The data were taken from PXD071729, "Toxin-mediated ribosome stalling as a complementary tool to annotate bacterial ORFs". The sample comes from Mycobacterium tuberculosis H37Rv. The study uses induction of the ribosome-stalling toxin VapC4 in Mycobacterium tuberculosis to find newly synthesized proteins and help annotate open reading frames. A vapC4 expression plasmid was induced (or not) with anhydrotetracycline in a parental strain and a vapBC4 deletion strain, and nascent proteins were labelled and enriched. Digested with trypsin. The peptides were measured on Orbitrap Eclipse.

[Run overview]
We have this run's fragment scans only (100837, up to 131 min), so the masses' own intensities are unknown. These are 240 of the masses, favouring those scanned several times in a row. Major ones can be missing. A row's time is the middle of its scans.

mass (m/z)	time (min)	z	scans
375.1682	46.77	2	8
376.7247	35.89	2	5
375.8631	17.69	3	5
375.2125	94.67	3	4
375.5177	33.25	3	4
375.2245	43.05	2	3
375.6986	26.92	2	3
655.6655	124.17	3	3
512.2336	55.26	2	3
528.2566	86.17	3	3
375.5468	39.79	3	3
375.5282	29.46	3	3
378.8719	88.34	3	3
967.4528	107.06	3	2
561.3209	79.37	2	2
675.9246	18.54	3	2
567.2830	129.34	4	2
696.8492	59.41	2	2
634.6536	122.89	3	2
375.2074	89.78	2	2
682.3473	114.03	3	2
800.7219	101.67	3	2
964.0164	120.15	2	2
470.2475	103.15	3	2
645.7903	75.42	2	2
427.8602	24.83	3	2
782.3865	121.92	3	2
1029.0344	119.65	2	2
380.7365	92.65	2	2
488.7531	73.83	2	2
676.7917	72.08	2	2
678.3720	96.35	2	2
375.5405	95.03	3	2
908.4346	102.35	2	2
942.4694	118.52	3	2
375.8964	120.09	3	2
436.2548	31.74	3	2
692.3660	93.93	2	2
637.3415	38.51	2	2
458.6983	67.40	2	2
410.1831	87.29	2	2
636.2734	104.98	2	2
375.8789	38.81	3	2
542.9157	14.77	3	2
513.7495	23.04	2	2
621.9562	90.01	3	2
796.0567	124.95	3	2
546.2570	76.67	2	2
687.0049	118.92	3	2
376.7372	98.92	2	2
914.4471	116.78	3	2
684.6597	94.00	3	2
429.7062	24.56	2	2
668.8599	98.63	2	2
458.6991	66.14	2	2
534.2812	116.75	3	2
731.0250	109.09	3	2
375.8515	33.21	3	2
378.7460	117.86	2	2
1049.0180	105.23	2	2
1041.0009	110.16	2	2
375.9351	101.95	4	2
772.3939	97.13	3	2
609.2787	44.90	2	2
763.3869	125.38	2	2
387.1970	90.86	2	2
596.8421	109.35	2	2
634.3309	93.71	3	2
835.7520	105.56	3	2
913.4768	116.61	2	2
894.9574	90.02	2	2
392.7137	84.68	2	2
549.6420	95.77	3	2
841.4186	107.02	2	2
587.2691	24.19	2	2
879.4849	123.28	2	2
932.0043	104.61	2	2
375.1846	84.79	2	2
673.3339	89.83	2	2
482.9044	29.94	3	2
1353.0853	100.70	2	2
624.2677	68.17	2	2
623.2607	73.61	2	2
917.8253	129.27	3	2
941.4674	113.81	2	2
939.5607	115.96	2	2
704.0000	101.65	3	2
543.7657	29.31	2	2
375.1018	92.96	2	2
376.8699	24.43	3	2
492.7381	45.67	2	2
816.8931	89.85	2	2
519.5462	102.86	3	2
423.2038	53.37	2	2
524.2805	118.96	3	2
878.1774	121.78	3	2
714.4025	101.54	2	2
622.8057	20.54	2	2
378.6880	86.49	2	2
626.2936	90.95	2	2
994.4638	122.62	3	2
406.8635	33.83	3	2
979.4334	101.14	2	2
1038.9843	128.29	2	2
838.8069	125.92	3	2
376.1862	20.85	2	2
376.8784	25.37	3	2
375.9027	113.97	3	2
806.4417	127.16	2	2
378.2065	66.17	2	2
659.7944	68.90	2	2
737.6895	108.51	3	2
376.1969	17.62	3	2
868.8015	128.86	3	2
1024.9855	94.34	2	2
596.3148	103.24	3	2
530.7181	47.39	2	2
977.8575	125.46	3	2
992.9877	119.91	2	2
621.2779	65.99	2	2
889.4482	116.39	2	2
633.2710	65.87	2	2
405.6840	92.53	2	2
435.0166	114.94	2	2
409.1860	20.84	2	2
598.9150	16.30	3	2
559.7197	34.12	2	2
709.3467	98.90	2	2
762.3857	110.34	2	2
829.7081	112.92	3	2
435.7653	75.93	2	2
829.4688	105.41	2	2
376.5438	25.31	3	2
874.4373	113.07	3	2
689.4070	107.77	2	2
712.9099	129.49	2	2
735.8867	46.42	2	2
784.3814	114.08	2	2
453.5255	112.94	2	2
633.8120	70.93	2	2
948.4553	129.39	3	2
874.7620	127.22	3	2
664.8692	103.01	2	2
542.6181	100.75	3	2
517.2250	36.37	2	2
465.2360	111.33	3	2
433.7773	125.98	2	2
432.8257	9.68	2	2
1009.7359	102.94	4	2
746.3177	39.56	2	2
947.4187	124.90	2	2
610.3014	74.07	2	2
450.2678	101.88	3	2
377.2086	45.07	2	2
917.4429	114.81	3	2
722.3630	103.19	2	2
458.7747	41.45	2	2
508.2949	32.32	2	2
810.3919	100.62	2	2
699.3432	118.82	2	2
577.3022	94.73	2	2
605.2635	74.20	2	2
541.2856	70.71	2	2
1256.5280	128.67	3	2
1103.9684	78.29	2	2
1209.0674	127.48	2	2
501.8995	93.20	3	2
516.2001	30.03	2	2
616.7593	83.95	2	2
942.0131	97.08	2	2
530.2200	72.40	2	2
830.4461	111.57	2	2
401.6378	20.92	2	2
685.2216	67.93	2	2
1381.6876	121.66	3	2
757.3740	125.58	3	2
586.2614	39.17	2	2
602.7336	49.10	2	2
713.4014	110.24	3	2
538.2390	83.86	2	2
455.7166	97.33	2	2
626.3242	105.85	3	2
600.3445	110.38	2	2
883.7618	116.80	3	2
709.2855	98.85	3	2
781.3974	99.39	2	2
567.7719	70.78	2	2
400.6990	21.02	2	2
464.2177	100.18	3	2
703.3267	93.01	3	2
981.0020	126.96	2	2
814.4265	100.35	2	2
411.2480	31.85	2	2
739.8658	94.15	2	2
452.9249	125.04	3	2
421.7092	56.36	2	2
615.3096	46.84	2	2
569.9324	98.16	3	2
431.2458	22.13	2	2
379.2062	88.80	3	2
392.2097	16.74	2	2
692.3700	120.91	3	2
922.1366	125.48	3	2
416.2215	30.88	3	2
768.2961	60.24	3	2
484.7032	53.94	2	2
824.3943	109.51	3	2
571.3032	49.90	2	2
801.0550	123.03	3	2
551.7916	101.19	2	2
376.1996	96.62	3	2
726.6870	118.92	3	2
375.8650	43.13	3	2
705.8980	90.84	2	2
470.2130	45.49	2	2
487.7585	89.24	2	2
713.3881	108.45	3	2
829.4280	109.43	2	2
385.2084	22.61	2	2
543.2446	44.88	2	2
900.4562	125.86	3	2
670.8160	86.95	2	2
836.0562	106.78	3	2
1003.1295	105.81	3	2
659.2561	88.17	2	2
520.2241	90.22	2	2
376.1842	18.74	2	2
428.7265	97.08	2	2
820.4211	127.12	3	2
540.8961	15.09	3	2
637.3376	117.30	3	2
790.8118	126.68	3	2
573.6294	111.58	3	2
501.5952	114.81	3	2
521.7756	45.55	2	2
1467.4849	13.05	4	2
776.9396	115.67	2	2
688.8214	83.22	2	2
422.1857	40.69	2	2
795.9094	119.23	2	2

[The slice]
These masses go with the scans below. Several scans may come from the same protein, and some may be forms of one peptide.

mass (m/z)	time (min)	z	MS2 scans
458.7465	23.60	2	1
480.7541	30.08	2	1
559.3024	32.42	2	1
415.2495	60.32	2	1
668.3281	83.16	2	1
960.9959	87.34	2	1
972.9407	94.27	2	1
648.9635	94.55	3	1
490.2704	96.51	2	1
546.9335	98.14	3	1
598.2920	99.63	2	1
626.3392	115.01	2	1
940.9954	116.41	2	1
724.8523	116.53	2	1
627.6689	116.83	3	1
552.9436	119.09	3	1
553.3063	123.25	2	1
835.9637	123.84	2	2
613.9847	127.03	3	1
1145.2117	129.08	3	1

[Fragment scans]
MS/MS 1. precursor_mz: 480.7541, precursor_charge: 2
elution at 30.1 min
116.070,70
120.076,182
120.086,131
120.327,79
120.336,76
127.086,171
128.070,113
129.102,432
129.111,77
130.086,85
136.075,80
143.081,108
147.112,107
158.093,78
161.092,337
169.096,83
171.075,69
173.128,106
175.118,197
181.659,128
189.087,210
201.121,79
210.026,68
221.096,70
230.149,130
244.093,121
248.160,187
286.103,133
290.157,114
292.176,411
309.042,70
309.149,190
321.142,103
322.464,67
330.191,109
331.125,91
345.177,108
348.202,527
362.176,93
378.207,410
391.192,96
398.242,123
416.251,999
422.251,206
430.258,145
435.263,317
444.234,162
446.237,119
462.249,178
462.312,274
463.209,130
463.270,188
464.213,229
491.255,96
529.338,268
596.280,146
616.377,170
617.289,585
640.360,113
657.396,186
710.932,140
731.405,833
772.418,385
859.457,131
Interpretation: TSDQLPATK
Assignment confidence: 99%
From: Conserved protein (Rv2237A, I6XDU8)
Explained peaks:
* 147.112 = y1
* 248.160 = y2
* 416.251 = y4
* 529.338 = y5
* 657.396 = y6
* 772.418 = y7
* 859.457 = y8
* 189.087 = b2
* 129.102 = y1-H2O
* 130.086 = y1-NH3
* 230.149 = y2-H2O
* 398.242 = y4-H2O
* 640.360 = y6-NH3
* 378.207 = y7-NH3++
* 171.075 = b2-H2O
* 286.103 = b3-H2O
* 161.092 = a2
* 331.125 = internal SDQ

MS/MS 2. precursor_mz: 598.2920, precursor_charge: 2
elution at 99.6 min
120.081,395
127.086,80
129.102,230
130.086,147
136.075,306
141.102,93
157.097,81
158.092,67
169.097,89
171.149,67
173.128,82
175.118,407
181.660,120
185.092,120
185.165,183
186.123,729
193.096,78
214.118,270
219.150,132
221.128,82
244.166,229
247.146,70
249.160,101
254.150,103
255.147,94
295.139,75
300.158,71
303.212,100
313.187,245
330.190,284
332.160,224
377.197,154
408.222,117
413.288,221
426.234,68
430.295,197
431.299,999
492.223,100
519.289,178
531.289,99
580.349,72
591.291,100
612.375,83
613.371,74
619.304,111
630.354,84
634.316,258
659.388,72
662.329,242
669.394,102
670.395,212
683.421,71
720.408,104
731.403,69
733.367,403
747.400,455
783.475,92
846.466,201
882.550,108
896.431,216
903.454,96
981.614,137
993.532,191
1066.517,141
Interpretation: ADLYAAVDAMR
Assignment confidence: 99%
From: Conserved protein (Rv2237A, I6XDU8)
Explained peaks:
* 175.118 = y1
* 377.197 = y3
* 492.223 = y4
* 591.291 = y5
* 662.329 = y6
* 733.367 = y7
* 896.431 = y8
* 300.158 = b3
* 158.092 = y1-NH3
* 136.075 = imm. Y

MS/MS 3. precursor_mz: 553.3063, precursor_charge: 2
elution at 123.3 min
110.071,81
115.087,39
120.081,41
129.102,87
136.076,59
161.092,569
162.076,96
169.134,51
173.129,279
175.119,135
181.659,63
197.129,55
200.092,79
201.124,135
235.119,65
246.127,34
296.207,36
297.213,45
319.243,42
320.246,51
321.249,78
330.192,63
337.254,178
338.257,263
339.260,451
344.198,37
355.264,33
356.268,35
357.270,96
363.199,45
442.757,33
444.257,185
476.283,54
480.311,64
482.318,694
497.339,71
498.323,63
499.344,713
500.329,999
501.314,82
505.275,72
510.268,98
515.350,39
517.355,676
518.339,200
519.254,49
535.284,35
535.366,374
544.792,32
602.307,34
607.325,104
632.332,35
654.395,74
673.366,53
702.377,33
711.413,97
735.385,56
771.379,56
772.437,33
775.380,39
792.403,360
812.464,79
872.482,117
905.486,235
Interpretation: SLLGQMLTSR
Assignment confidence: 99%
From: Chaperone protein DnaJ 2 (dnaJ2, P9WNV7)
Explained peaks:
* 175.119 = y1
* 363.199 = y3
* 476.283 = y4
* 607.325 = y5
* 735.385 = y6
* 792.403 = y7
* 905.486 = y8
* 201.124 = b2
* 775.380 = y7-NH3
* 173.129 = a2
* 544.792 = precursor-NH3++

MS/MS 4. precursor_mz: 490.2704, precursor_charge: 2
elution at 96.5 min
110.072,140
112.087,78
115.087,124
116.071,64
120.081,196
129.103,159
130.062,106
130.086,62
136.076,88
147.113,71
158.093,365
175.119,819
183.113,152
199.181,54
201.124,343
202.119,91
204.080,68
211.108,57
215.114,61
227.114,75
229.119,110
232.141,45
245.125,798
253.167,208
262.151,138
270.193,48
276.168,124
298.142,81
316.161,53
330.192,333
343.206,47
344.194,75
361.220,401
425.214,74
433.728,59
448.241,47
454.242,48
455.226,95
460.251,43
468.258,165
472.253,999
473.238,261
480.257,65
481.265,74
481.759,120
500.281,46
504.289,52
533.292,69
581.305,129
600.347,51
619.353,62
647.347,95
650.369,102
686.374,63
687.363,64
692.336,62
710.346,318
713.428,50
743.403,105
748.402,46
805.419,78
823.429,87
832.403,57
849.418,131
Interpretation: LRETFTGR
Assignment confidence: 99%
From: Chaperone protein DnaJ 2 (dnaJ2, P9WNV7)
Explained peaks:
* 175.119 = y1
* 232.141 = y2
* 480.257 = y4
* 581.305 = y5
* 710.346 = y6
* 433.728 = y7++
* 270.193 = b2
* 500.281 = b4
* 647.347 = b5
* 748.402 = b6
* 805.419 = b7
* 158.093 = y1-NH3
* 215.114 = y2-NH3
* 316.161 = y3-NH3
* 692.336 = y6-H2O
* 849.418 = y7-NH3
* 425.214 = y7-NH3++
* 253.167 = b2-NH3
* 619.353 = a5
* 481.265 = precursor-H2O++
* 481.759 = precursor-NH3++
* 112.087 = imm. R-NH3
* 120.081 = imm. F

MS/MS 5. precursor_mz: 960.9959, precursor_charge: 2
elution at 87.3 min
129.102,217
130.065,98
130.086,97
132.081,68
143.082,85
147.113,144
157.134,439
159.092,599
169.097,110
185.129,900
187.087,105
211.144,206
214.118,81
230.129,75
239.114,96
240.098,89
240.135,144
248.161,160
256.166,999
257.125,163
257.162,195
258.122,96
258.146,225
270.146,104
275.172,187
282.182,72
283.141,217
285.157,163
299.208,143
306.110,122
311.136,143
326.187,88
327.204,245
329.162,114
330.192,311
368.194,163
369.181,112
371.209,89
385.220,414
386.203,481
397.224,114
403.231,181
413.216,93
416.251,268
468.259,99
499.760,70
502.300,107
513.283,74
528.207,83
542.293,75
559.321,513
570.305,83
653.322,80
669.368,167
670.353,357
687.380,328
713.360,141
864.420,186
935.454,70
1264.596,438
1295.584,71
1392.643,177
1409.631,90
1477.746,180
Relative to scan 1, the neutral mass is about 960.48 Da heavier. The peaks in common include scan 1's y1, y2 and y4.
Interpretation: [-17.0265]-QTAPPVRPMTSDQLPATK
Assignment confidence: 90%
From: Conserved protein (Rv2237A, I6XDU8)
Explained peaks:
* 147.113 = y1
* 248.161 = y2
* 416.251 = y4
* 1264.596 = b12
* 129.102 = y1-H2O
* 130.086 = y1-NH3

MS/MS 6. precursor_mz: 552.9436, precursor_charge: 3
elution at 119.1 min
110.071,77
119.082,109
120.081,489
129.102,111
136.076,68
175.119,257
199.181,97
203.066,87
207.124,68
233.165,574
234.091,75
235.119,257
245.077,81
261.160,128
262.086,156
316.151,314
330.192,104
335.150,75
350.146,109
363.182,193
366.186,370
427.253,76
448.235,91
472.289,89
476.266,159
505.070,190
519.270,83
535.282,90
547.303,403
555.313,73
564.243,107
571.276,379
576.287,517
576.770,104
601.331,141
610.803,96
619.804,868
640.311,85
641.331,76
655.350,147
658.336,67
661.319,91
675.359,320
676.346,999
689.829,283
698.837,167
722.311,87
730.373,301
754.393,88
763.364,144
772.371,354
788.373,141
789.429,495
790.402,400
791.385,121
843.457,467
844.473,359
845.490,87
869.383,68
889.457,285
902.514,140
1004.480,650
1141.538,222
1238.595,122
Interpretation: IFGTPHDVDVGALC[+57.0215]R
Assignment confidence: 99%
From: 2-succinyl-5-enolpyruvyl-6-hydroxy-3-cyclohexene-1-carboxylate synthase (menD, P9WK11)
Explained peaks:
* 175.119 = y1
* 335.150 = y2
* 448.235 = y3
* 519.270 = y4
* 576.287 = y5
* 675.359 = y6
* 889.457 = y8
* 1004.480 = y9
* 1141.538 = y10
* 571.276 = y10++
* 1238.595 = y11
* 619.804 = y11++
* 698.837 = y13++
* 772.371 = y14++
* 261.160 = b2
* 658.336 = y6-NH3
* 610.803 = y11-H2O++
* 661.319 = y12-H2O++
* 689.829 = y13-H2O++
* 763.364 = y14-H2O++
* 233.165 = a2
* 207.124 = internal PH-CO
* 235.119 = internal PH
* 350.146 = internal PHD
* 564.243 = internal PHDVD
* 110.071 = imm. H
* 120.081 = imm. F
Likely also present: SDLLEAIGMR, charge 2, m/z 552.79; its peaks: b2 203.066, b3 316.151, y3 363.182, y4 476.266, y5 547.303, y6 676.346, y7 789.429, y8 902.514

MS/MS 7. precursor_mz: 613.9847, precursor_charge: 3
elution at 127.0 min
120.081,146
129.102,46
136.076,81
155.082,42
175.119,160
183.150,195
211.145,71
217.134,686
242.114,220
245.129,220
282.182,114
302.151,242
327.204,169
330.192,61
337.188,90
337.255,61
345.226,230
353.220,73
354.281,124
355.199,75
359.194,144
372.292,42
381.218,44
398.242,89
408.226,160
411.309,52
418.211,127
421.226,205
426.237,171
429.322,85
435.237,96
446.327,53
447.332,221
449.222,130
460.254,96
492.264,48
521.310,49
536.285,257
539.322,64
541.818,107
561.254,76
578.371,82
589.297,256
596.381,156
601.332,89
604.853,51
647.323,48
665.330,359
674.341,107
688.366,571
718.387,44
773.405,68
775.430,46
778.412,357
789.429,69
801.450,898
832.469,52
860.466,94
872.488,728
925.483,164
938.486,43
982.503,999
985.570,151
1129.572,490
Interpretation: FKEISVAYEVLSDPDK
Assignment confidence: 90%
From: Chaperone protein DnaJ 2 (dnaJ2, P9WNV7)
Explained peaks:
* 359.194 = y3
* 561.254 = y5
* 674.341 = y6
* 773.405 = y7
* 775.430 = b7
* 938.486 = b8
* 129.102 = y1-H2O
* 120.081 = imm. F
* 136.076 = imm. Y
Likely also present: SGPLALVEDLGR, charge 2, m/z 613.84; its peaks: y1 175.119, b3 242.114, y3 345.226, b4 355.199, b5 426.237, y4 460.254, b6 539.322, y5 589.297, y6 688.366, y7 801.450, y8 872.488, y9 985.570

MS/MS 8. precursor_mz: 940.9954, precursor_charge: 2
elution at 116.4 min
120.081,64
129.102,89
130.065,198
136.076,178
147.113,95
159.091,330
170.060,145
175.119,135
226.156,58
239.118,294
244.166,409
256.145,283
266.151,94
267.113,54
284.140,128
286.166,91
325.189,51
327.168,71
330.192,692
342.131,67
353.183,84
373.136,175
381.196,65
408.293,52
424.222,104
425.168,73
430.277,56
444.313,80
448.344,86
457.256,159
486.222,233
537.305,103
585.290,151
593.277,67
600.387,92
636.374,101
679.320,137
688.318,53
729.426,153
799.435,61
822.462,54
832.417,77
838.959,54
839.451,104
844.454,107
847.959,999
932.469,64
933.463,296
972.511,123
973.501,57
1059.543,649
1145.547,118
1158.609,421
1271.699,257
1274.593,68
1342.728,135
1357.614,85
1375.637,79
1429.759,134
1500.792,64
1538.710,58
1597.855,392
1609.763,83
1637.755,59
Interpretation: WPPASALVSQDEAVAALR
Assignment confidence: 99%
From: Anti-sigma-D factor RsdA (rsdA, P9WJ71)
Explained peaks:
* 175.119 = y1
* 430.277 = y4
* 600.387 = y6
* 729.426 = y7
* 844.454 = y8
* 972.511 = y9
* 1059.543 = y10
* 1158.609 = y11
* 1271.699 = y12
* 1342.728 = y13
* 1429.759 = y14
* 1500.792 = y15
* 1597.855 = y16
* 799.435 = y16++
* 847.959 = y17++
* 284.140 = b2
* 381.196 = b3
* 822.462 = b8
* 838.959 = y17-H2O++
* 839.451 = y17-NH3++
* 256.145 = a2
* 266.151 = internal PPA
* 327.168 = internal PASA
* 353.183 = internal PPAS
* 373.136 = internal QDE
* 424.222 = internal PPASA
* 537.305 = internal PPASAL
* 159.091 = imm. W

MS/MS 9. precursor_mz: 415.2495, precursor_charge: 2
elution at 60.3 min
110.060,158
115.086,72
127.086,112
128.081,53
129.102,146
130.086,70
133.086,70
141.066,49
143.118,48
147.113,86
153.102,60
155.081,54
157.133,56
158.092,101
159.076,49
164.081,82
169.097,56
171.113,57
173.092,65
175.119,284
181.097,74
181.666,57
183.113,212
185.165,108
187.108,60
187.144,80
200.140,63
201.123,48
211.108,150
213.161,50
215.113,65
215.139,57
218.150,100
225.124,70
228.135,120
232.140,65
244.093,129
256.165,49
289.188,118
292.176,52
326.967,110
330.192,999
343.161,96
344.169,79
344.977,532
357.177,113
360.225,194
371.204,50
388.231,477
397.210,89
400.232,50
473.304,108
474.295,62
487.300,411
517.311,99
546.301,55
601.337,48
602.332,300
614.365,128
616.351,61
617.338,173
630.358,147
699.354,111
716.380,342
Interpretation: VLAAATGAR
Assignment confidence: 90%
From: 2-succinyl-5-enolpyruvyl-6-hydroxy-3-cyclohexene-1-carboxylate synthase (menD, P9WK11)
Explained peaks:
* 175.119 = y1
* 546.301 = y6
* 617.338 = y7
* 213.161 = b2
* 158.092 = y1-NH3
* 185.165 = a2

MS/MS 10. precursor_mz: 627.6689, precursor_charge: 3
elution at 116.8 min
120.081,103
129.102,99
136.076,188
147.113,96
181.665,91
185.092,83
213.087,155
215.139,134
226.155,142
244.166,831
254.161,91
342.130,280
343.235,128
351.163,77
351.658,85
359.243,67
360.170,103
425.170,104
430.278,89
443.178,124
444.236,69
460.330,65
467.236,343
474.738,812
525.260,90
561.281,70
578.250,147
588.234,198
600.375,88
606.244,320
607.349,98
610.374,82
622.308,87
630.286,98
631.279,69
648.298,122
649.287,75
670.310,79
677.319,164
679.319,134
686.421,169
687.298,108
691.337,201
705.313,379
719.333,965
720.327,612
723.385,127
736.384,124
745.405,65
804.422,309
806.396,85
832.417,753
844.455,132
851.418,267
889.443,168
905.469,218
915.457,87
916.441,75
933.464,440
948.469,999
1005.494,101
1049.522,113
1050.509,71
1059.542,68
The same neutral mass as scan 8, in a different charge state and at about the same time. Shared peaks include that scan's y4, y8 and y10.
Interpretation: WPPASALVSQDEAVAALR
Assignment confidence: 90%
From: Anti-sigma-D factor RsdA (rsdA, P9WJ71)
Explained peaks:
* 359.243 = y3
* 430.278 = y4
* 844.455 = y8
* 1059.542 = y10
* 723.385 = b7

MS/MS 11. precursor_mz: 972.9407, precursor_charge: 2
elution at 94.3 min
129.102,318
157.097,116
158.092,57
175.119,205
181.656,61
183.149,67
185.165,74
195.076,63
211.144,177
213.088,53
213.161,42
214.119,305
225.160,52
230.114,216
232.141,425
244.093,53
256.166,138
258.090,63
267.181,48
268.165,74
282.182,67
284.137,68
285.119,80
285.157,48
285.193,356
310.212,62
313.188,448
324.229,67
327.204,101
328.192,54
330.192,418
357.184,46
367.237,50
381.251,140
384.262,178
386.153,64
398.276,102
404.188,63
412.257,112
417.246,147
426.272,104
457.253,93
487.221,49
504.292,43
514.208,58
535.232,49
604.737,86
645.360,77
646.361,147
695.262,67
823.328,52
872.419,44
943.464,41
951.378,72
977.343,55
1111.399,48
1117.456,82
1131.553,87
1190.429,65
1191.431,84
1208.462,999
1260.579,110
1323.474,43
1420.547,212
Interpretation: GVGVVIPDPC[+57.0215]QQC[+57.0215]MGDGR
Assignment confidence: 99%
From: Chaperone protein DnaJ 2 (dnaJ2, P9WNV7)
Explained peaks:
* 175.119 = y1
* 232.141 = y2
* 404.188 = y4
* 535.232 = y5
* 695.262 = y6
* 823.328 = y7
* 951.378 = y8
* 1111.399 = y9
* 1208.462 = y10
* 604.737 = y10++
* 1323.474 = y11
* 1420.547 = y12
* 157.097 = b2
* 214.119 = b3
* 313.188 = b4
* 412.257 = b5
* 158.092 = y1-NH3
* 1191.431 = y10-NH3
* 129.102 = a2
* 285.193 = a4
* 384.262 = a5
* 183.149 = internal IP-CO
* 185.165 = internal VI-CO
* 211.144 = internal IP
* 213.088 = internal PD
* 213.161 = internal VI
* 256.166 = internal VGV
* 258.090 = internal PC[+57.0215]
* 310.212 = internal VIP
* 386.153 = internal PC[+57.0215]Q
* 514.208 = internal PC[+57.0215]QQ

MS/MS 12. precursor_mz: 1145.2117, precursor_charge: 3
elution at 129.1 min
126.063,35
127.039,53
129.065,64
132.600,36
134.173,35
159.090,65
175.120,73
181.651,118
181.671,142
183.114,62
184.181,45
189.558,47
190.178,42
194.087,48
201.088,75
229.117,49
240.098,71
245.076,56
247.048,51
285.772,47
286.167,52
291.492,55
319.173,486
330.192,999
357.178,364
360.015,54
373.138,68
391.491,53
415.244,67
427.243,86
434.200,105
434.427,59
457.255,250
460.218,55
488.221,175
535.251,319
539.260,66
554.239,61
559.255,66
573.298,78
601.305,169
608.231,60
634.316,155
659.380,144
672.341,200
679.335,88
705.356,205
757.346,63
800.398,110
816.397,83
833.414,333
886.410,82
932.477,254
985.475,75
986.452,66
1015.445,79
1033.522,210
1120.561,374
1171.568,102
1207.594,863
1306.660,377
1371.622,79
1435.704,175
Interpretation: VEQMIAQGQWAEAQDELAEVSSTVQAVTDGSR
Assignment confidence: 99%
From: Anti-sigma-D factor RsdA (rsdA, P9WJ71)
Explained peaks:
* 175.120 = y1
* 319.173 = y3
* 434.200 = y4
* 535.251 = y5
* 634.316 = y6
* 705.356 = y7
* 833.414 = y8
* 932.477 = y9
* 1033.522 = y10
* 1120.561 = y11
* 1207.594 = y12
* 1306.660 = y13
* 1435.704 = y14
* 229.117 = b2
* 357.178 = b3
* 488.221 = b4
* 601.305 = b5
* 672.341 = b6
* 800.398 = b7
* 985.475 = b9
* 1171.568 = b10
* 1371.622 = b12
* 816.397 = y8-NH3
* 201.088 = internal AE
* 245.076 = internal DE
* 373.138 = internal QDE
* 159.090 = imm. W

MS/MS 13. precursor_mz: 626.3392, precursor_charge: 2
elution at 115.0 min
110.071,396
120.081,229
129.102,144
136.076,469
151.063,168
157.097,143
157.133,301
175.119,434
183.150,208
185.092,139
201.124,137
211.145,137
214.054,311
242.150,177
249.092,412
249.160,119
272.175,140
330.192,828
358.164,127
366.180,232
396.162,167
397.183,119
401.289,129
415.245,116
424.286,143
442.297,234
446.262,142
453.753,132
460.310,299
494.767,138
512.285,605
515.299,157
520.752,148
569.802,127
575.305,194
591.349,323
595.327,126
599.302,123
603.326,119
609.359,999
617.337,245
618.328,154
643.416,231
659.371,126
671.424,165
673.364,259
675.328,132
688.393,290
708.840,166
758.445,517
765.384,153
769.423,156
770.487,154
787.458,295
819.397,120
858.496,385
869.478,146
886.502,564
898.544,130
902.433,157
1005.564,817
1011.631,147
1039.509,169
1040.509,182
Interpretation: LDHQDIELLR
Assignment confidence: 99%
From: Chaperone protein DnaJ 2 (dnaJ2, P9WNV7)
Explained peaks:
* 175.119 = y1
* 401.289 = y3
* 643.416 = y5
* 758.445 = y6
* 886.502 = y7
* 512.285 = y8++
* 569.802 = y9++
* 366.180 = b3
* 869.478 = y7-NH3
* 201.124 = a2
* 617.337 = precursor-H2O++
* 358.164 = internal DIE
* 110.071 = imm. H

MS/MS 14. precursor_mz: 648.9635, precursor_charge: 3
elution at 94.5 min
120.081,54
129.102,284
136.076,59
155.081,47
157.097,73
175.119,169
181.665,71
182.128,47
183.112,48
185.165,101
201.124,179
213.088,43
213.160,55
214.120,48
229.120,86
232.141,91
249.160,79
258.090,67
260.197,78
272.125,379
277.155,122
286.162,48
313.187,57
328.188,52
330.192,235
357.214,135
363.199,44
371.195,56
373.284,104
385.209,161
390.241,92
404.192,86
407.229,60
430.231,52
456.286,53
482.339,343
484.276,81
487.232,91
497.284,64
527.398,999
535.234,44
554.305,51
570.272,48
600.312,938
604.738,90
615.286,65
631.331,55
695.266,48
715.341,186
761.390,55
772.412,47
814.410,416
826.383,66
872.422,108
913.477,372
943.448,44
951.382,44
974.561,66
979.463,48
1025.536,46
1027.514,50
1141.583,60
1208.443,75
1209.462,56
The same neutral mass as scan 11, at another charge and at about the same time. Shared peaks include scan 11's y1, y2, y4, y5, y6, y8, y10 and y10++.
Interpretation: GVGVVIPDPC[+57.0215]QQC[+57.0215]MGDGR
Assignment confidence: 90%
From: Chaperone protein DnaJ 2 (dnaJ2, P9WNV7)
Explained peaks:
* 175.119 = y1
* 232.141 = y2
* 404.192 = y4
* 535.234 = y5
* 695.266 = y6
* 951.382 = y8
* 1208.443 = y10
* 604.738 = y10++
* 157.097 = b2
* 214.120 = b3
* 313.187 = b4
* 129.102 = a2

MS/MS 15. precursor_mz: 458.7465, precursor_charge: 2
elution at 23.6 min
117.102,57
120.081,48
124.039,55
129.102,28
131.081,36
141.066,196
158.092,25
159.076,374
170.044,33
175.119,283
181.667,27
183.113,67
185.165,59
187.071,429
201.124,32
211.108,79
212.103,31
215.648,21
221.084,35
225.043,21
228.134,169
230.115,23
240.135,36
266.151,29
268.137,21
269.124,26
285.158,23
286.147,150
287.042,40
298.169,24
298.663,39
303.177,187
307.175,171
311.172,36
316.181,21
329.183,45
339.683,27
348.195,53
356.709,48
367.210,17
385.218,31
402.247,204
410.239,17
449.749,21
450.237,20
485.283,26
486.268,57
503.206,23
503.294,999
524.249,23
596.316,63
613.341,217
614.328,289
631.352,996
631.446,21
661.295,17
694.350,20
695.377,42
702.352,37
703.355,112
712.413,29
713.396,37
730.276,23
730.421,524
Interpretation: GEVQTVQR
Assignment confidence: 99%
From: Chaperone protein DnaJ 2 (dnaJ2, P9WNV7)
Explained peaks:
* 175.119 = y1
* 303.177 = y2
* 402.247 = y3
* 503.294 = y4
* 631.352 = y5
* 316.181 = y5++
* 730.421 = y6
* 187.071 = b2
* 158.092 = y1-NH3
* 286.147 = y2-NH3
* 385.218 = y3-NH3
* 485.283 = y4-H2O
* 486.268 = y4-NH3
* 613.341 = y5-H2O
* 614.328 = y5-NH3
* 307.175 = y5-H2O++
* 712.413 = y6-H2O
* 713.396 = y6-NH3
* 356.709 = y6-H2O++
* 159.076 = a2
* 450.237 = precursor-NH3++
* 183.113 = internal TV-H2O
* 201.124 = internal TV
* 212.103 = internal QT-H2O
* 228.134 = internal VQ
* 230.115 = internal QT
* 311.172 = internal VQT-H2O
* 329.183 = internal VQT

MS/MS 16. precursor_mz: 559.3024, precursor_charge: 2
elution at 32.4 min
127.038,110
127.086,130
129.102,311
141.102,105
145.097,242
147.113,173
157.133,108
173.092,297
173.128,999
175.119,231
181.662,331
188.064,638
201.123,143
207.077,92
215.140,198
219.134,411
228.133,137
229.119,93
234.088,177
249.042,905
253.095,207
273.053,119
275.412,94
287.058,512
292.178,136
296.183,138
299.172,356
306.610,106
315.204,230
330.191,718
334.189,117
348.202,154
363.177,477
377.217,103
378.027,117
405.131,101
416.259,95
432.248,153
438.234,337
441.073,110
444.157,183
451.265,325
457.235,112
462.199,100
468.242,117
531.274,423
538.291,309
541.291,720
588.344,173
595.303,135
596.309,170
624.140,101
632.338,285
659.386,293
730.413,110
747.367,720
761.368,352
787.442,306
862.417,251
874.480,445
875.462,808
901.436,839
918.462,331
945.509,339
Interpretation: TAASGAAATAAVR
Assignment confidence: 99%
From: Acyl-CoA dehydrogenase FadE34 (fadE34, P96855)
Explained peaks:
* 175.119 = y1
* 416.259 = y4
* 588.344 = y6
* 659.386 = y7
* 330.191 = y7++
* 730.413 = y8
* 787.442 = y9
* 874.480 = y10
* 945.509 = y11
* 173.092 = b2
* 145.097 = a2

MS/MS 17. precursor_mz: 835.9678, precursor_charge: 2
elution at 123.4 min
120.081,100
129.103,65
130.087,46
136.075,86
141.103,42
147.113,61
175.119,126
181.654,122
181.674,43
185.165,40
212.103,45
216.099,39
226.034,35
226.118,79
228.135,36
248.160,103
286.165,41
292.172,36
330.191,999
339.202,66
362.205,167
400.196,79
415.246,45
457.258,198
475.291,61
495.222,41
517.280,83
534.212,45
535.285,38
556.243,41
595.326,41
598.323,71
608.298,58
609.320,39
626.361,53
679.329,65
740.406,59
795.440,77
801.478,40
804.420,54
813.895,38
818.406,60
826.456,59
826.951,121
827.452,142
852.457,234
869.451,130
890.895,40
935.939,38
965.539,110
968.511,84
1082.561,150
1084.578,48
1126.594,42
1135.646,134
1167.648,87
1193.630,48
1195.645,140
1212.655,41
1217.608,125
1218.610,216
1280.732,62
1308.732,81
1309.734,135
Interpretation: RQDLINEVNLLNTK selected as M+1
Assignment confidence: 99%
From: Anti-sigma-D factor RsdA (rsdA, P9WJ71)
Explained peaks:
* 147.113 = y1
* 248.160 = y2
* 362.205 = y3
* 475.291 = y4
* 801.478 = y7
* 400.196 = b3
* 626.361 = b5
* 740.406 = b6
* 869.451 = b7
* 968.511 = b8
* 1082.561 = b9
* 1195.645 = b10
* 598.323 = b10++
* 1308.732 = b11
* 129.103 = y1-H2O
* 130.087 = y1-NH3
* 457.258 = y8-NH3++
* 1167.648 = a10
* 1280.732 = a11
* 826.456 = precursor-H2O++
* 826.951 = precursor-NH3++
* 827.452 = precursor-NH3++ iso1
* 1309.734 = b11 iso1

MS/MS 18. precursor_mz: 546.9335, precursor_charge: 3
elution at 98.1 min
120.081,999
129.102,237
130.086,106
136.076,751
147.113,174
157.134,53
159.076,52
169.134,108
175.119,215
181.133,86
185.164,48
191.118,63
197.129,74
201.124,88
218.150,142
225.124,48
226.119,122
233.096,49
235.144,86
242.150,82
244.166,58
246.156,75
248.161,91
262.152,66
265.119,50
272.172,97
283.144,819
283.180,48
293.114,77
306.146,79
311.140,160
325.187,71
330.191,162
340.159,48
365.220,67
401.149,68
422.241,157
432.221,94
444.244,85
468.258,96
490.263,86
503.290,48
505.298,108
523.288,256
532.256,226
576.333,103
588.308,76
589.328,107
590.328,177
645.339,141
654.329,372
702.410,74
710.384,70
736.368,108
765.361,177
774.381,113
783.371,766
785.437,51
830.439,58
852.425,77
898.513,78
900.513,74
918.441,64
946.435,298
Interpretation: M[+15.9949]RLDLEEC[+57.0215]ATGVTK
Assignment confidence: 90%
From: Chaperone protein DnaJ 2 (dnaJ2, P9WNV7)
Explained peaks:
* 147.113 = y1
* 248.161 = y2
* 505.298 = y5
* 576.333 = y6
* 736.368 = y7
* 532.256 = b4
* 645.339 = b5
* 774.381 = b6
* 129.102 = y1-H2O
* 130.086 = y1-NH3
* 468.258 = b4-CH4SO
* 710.384 = b6-CH4SO
Likely also present: FYEMTGFAK, charge 2, m/z 547.26; its peaks: y2 218.150, b2 311.140, y3 365.220, y4 422.241, y5 523.288, y6 654.329, y7 783.371, y8 946.435

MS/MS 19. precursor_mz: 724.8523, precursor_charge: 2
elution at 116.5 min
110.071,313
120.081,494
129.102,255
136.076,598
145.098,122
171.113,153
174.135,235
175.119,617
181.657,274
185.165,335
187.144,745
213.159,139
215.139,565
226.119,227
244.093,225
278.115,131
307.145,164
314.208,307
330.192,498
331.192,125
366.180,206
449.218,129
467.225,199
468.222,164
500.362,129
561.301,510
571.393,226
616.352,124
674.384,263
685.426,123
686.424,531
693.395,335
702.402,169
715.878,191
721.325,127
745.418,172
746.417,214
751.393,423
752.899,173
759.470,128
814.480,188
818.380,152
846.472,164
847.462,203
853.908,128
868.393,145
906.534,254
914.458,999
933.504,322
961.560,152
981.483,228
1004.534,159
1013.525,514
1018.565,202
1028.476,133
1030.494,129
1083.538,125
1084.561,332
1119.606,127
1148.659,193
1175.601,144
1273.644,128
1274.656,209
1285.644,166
Interpretation: YGGSAVYFANIMR
Assignment confidence: 99%
From: Rhamnosyl O-methyltransferase (Rv2959c, P9WIM5)
Explained peaks:
* 175.119 = y1
* 751.393 = y6
* 914.458 = y7
* 1013.525 = y8
* 1084.561 = y9
* 1285.644 = y12
* 278.115 = b3
* 449.218 = y7-NH3++
* 120.081 = imm. F
* 136.076 = imm. Y
Likely also present: TLVIDLDPQGNASTALGITDR, charge 3, m/z 724.05; its peaks: b2 215.139, b3 314.208, y5 561.301, y6 674.384, y7 745.418, y8 846.472, y9 933.504, y10 1004.534, y12 1175.601

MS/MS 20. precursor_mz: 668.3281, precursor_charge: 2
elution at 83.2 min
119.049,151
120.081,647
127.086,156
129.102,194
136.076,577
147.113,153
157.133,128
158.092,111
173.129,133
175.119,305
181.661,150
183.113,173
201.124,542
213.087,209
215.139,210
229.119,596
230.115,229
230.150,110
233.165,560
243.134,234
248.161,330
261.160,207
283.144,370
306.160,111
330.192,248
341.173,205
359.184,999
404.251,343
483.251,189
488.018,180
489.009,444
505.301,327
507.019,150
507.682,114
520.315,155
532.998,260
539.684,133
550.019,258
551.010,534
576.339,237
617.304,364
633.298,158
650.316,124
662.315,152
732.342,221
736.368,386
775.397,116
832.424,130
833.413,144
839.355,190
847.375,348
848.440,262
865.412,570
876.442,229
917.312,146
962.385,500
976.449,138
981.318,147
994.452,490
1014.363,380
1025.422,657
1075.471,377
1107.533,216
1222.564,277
Relative to scan 18, the neutral mass is about 303.14 Da lighter. The peaks in common include scan 18's y1, y2, y5, y6 and y7. Shifted by that mass: scan 18's b4 to 229.119 (b2 here).
Interpretation: LDLEEC[+57.0215]ATGVTK
Assignment confidence: 99%
From: Chaperone protein DnaJ 2 (dnaJ2, P9WNV7)
Explained peaks:
* 147.113 = y1
* 248.161 = y2
* 404.251 = y4
* 505.301 = y5
* 576.339 = y6
* 736.368 = y7
* 865.412 = y8
* 994.452 = y9
* 1107.533 = y10
* 1222.564 = y11
* 229.119 = b2
* 129.102 = y1-H2O
* 230.150 = y2-H2O
* 976.449 = y9-H2O
* 201.124 = a2
* 230.115 = internal ATG

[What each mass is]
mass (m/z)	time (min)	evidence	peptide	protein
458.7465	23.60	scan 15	GEVQTVQR	dnaJ2
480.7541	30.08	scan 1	TSDQLPATK	Conserved protein (I6XDU8)
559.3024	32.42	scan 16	TAASGAAATAAVR	fadE34
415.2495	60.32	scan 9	VLAAATGAR	menD
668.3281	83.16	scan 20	LDLEEC[+57.0215]ATGVTK	dnaJ2
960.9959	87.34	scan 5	[-17.0265]-QTAPPVRPMTSDQLPATK	Conserved protein (I6XDU8)
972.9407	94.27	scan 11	GVGVVIPDPC[+57.0215]QQC[+57.0215]MGDGR	dnaJ2
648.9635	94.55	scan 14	GVGVVIPDPC[+57.0215]QQC[+57.0215]MGDGR	dnaJ2
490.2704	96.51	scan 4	LRETFTGR	dnaJ2
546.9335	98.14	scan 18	M[+15.9949]RLDLEEC[+57.0215]ATGVTK	dnaJ2
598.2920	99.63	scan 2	ADLYAAVDAMR	Conserved protein (I6XDU8)
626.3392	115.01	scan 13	LDHQDIELLR	dnaJ2
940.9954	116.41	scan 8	WPPASALVSQDEAVAALR	rsdA
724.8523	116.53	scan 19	YGGSAVYFANIMR	Rv2959c
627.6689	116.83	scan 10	WPPASALVSQDEAVAALR	rsdA
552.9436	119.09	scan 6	IFGTPHDVDVGALC[+57.0215]R	menD
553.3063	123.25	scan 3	SLLGQMLTSR	dnaJ2
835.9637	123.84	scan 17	RQDLINEVNLLNTK selected as M+1	rsdA
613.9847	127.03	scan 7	FKEISVAYEVLSDPDK	dnaJ2
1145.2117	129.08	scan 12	VEQMIAQGQWAEAQDELAEVSSTVQAVTDGSR	rsdA

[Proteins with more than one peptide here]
- Scans 1, 2 and 5: 3 peptides of Conserved protein (Rv2237A, I6XDU8). These scans cover residues 30-58 of its 78 residues.
- Scans 3, 4, 7, 11, 13, 14, 15, 18 and 20: 8 peptides of Chaperone protein DnaJ 2 (dnaJ2, P9WNV7). These scans cover residues 45-60, 122-135, 169-186, 193-210, 339-348 and 375-382 of its 382 residues.
- Scans 6 and 9: 2 peptides of 2-succinyl-5-enolpyruvyl-6-hydroxy-3-cyclohexene-1-carboxylate synthase (menD, P9WK11). These scans cover residues 160-168 and 492-506 of its 554 residues.
- Scans 8, 10, 12 and 17: 3 peptides of Anti-sigma-D factor RsdA (rsdA, P9WJ71). These scans cover residues 56-73 and 144-189 of its 299 residues.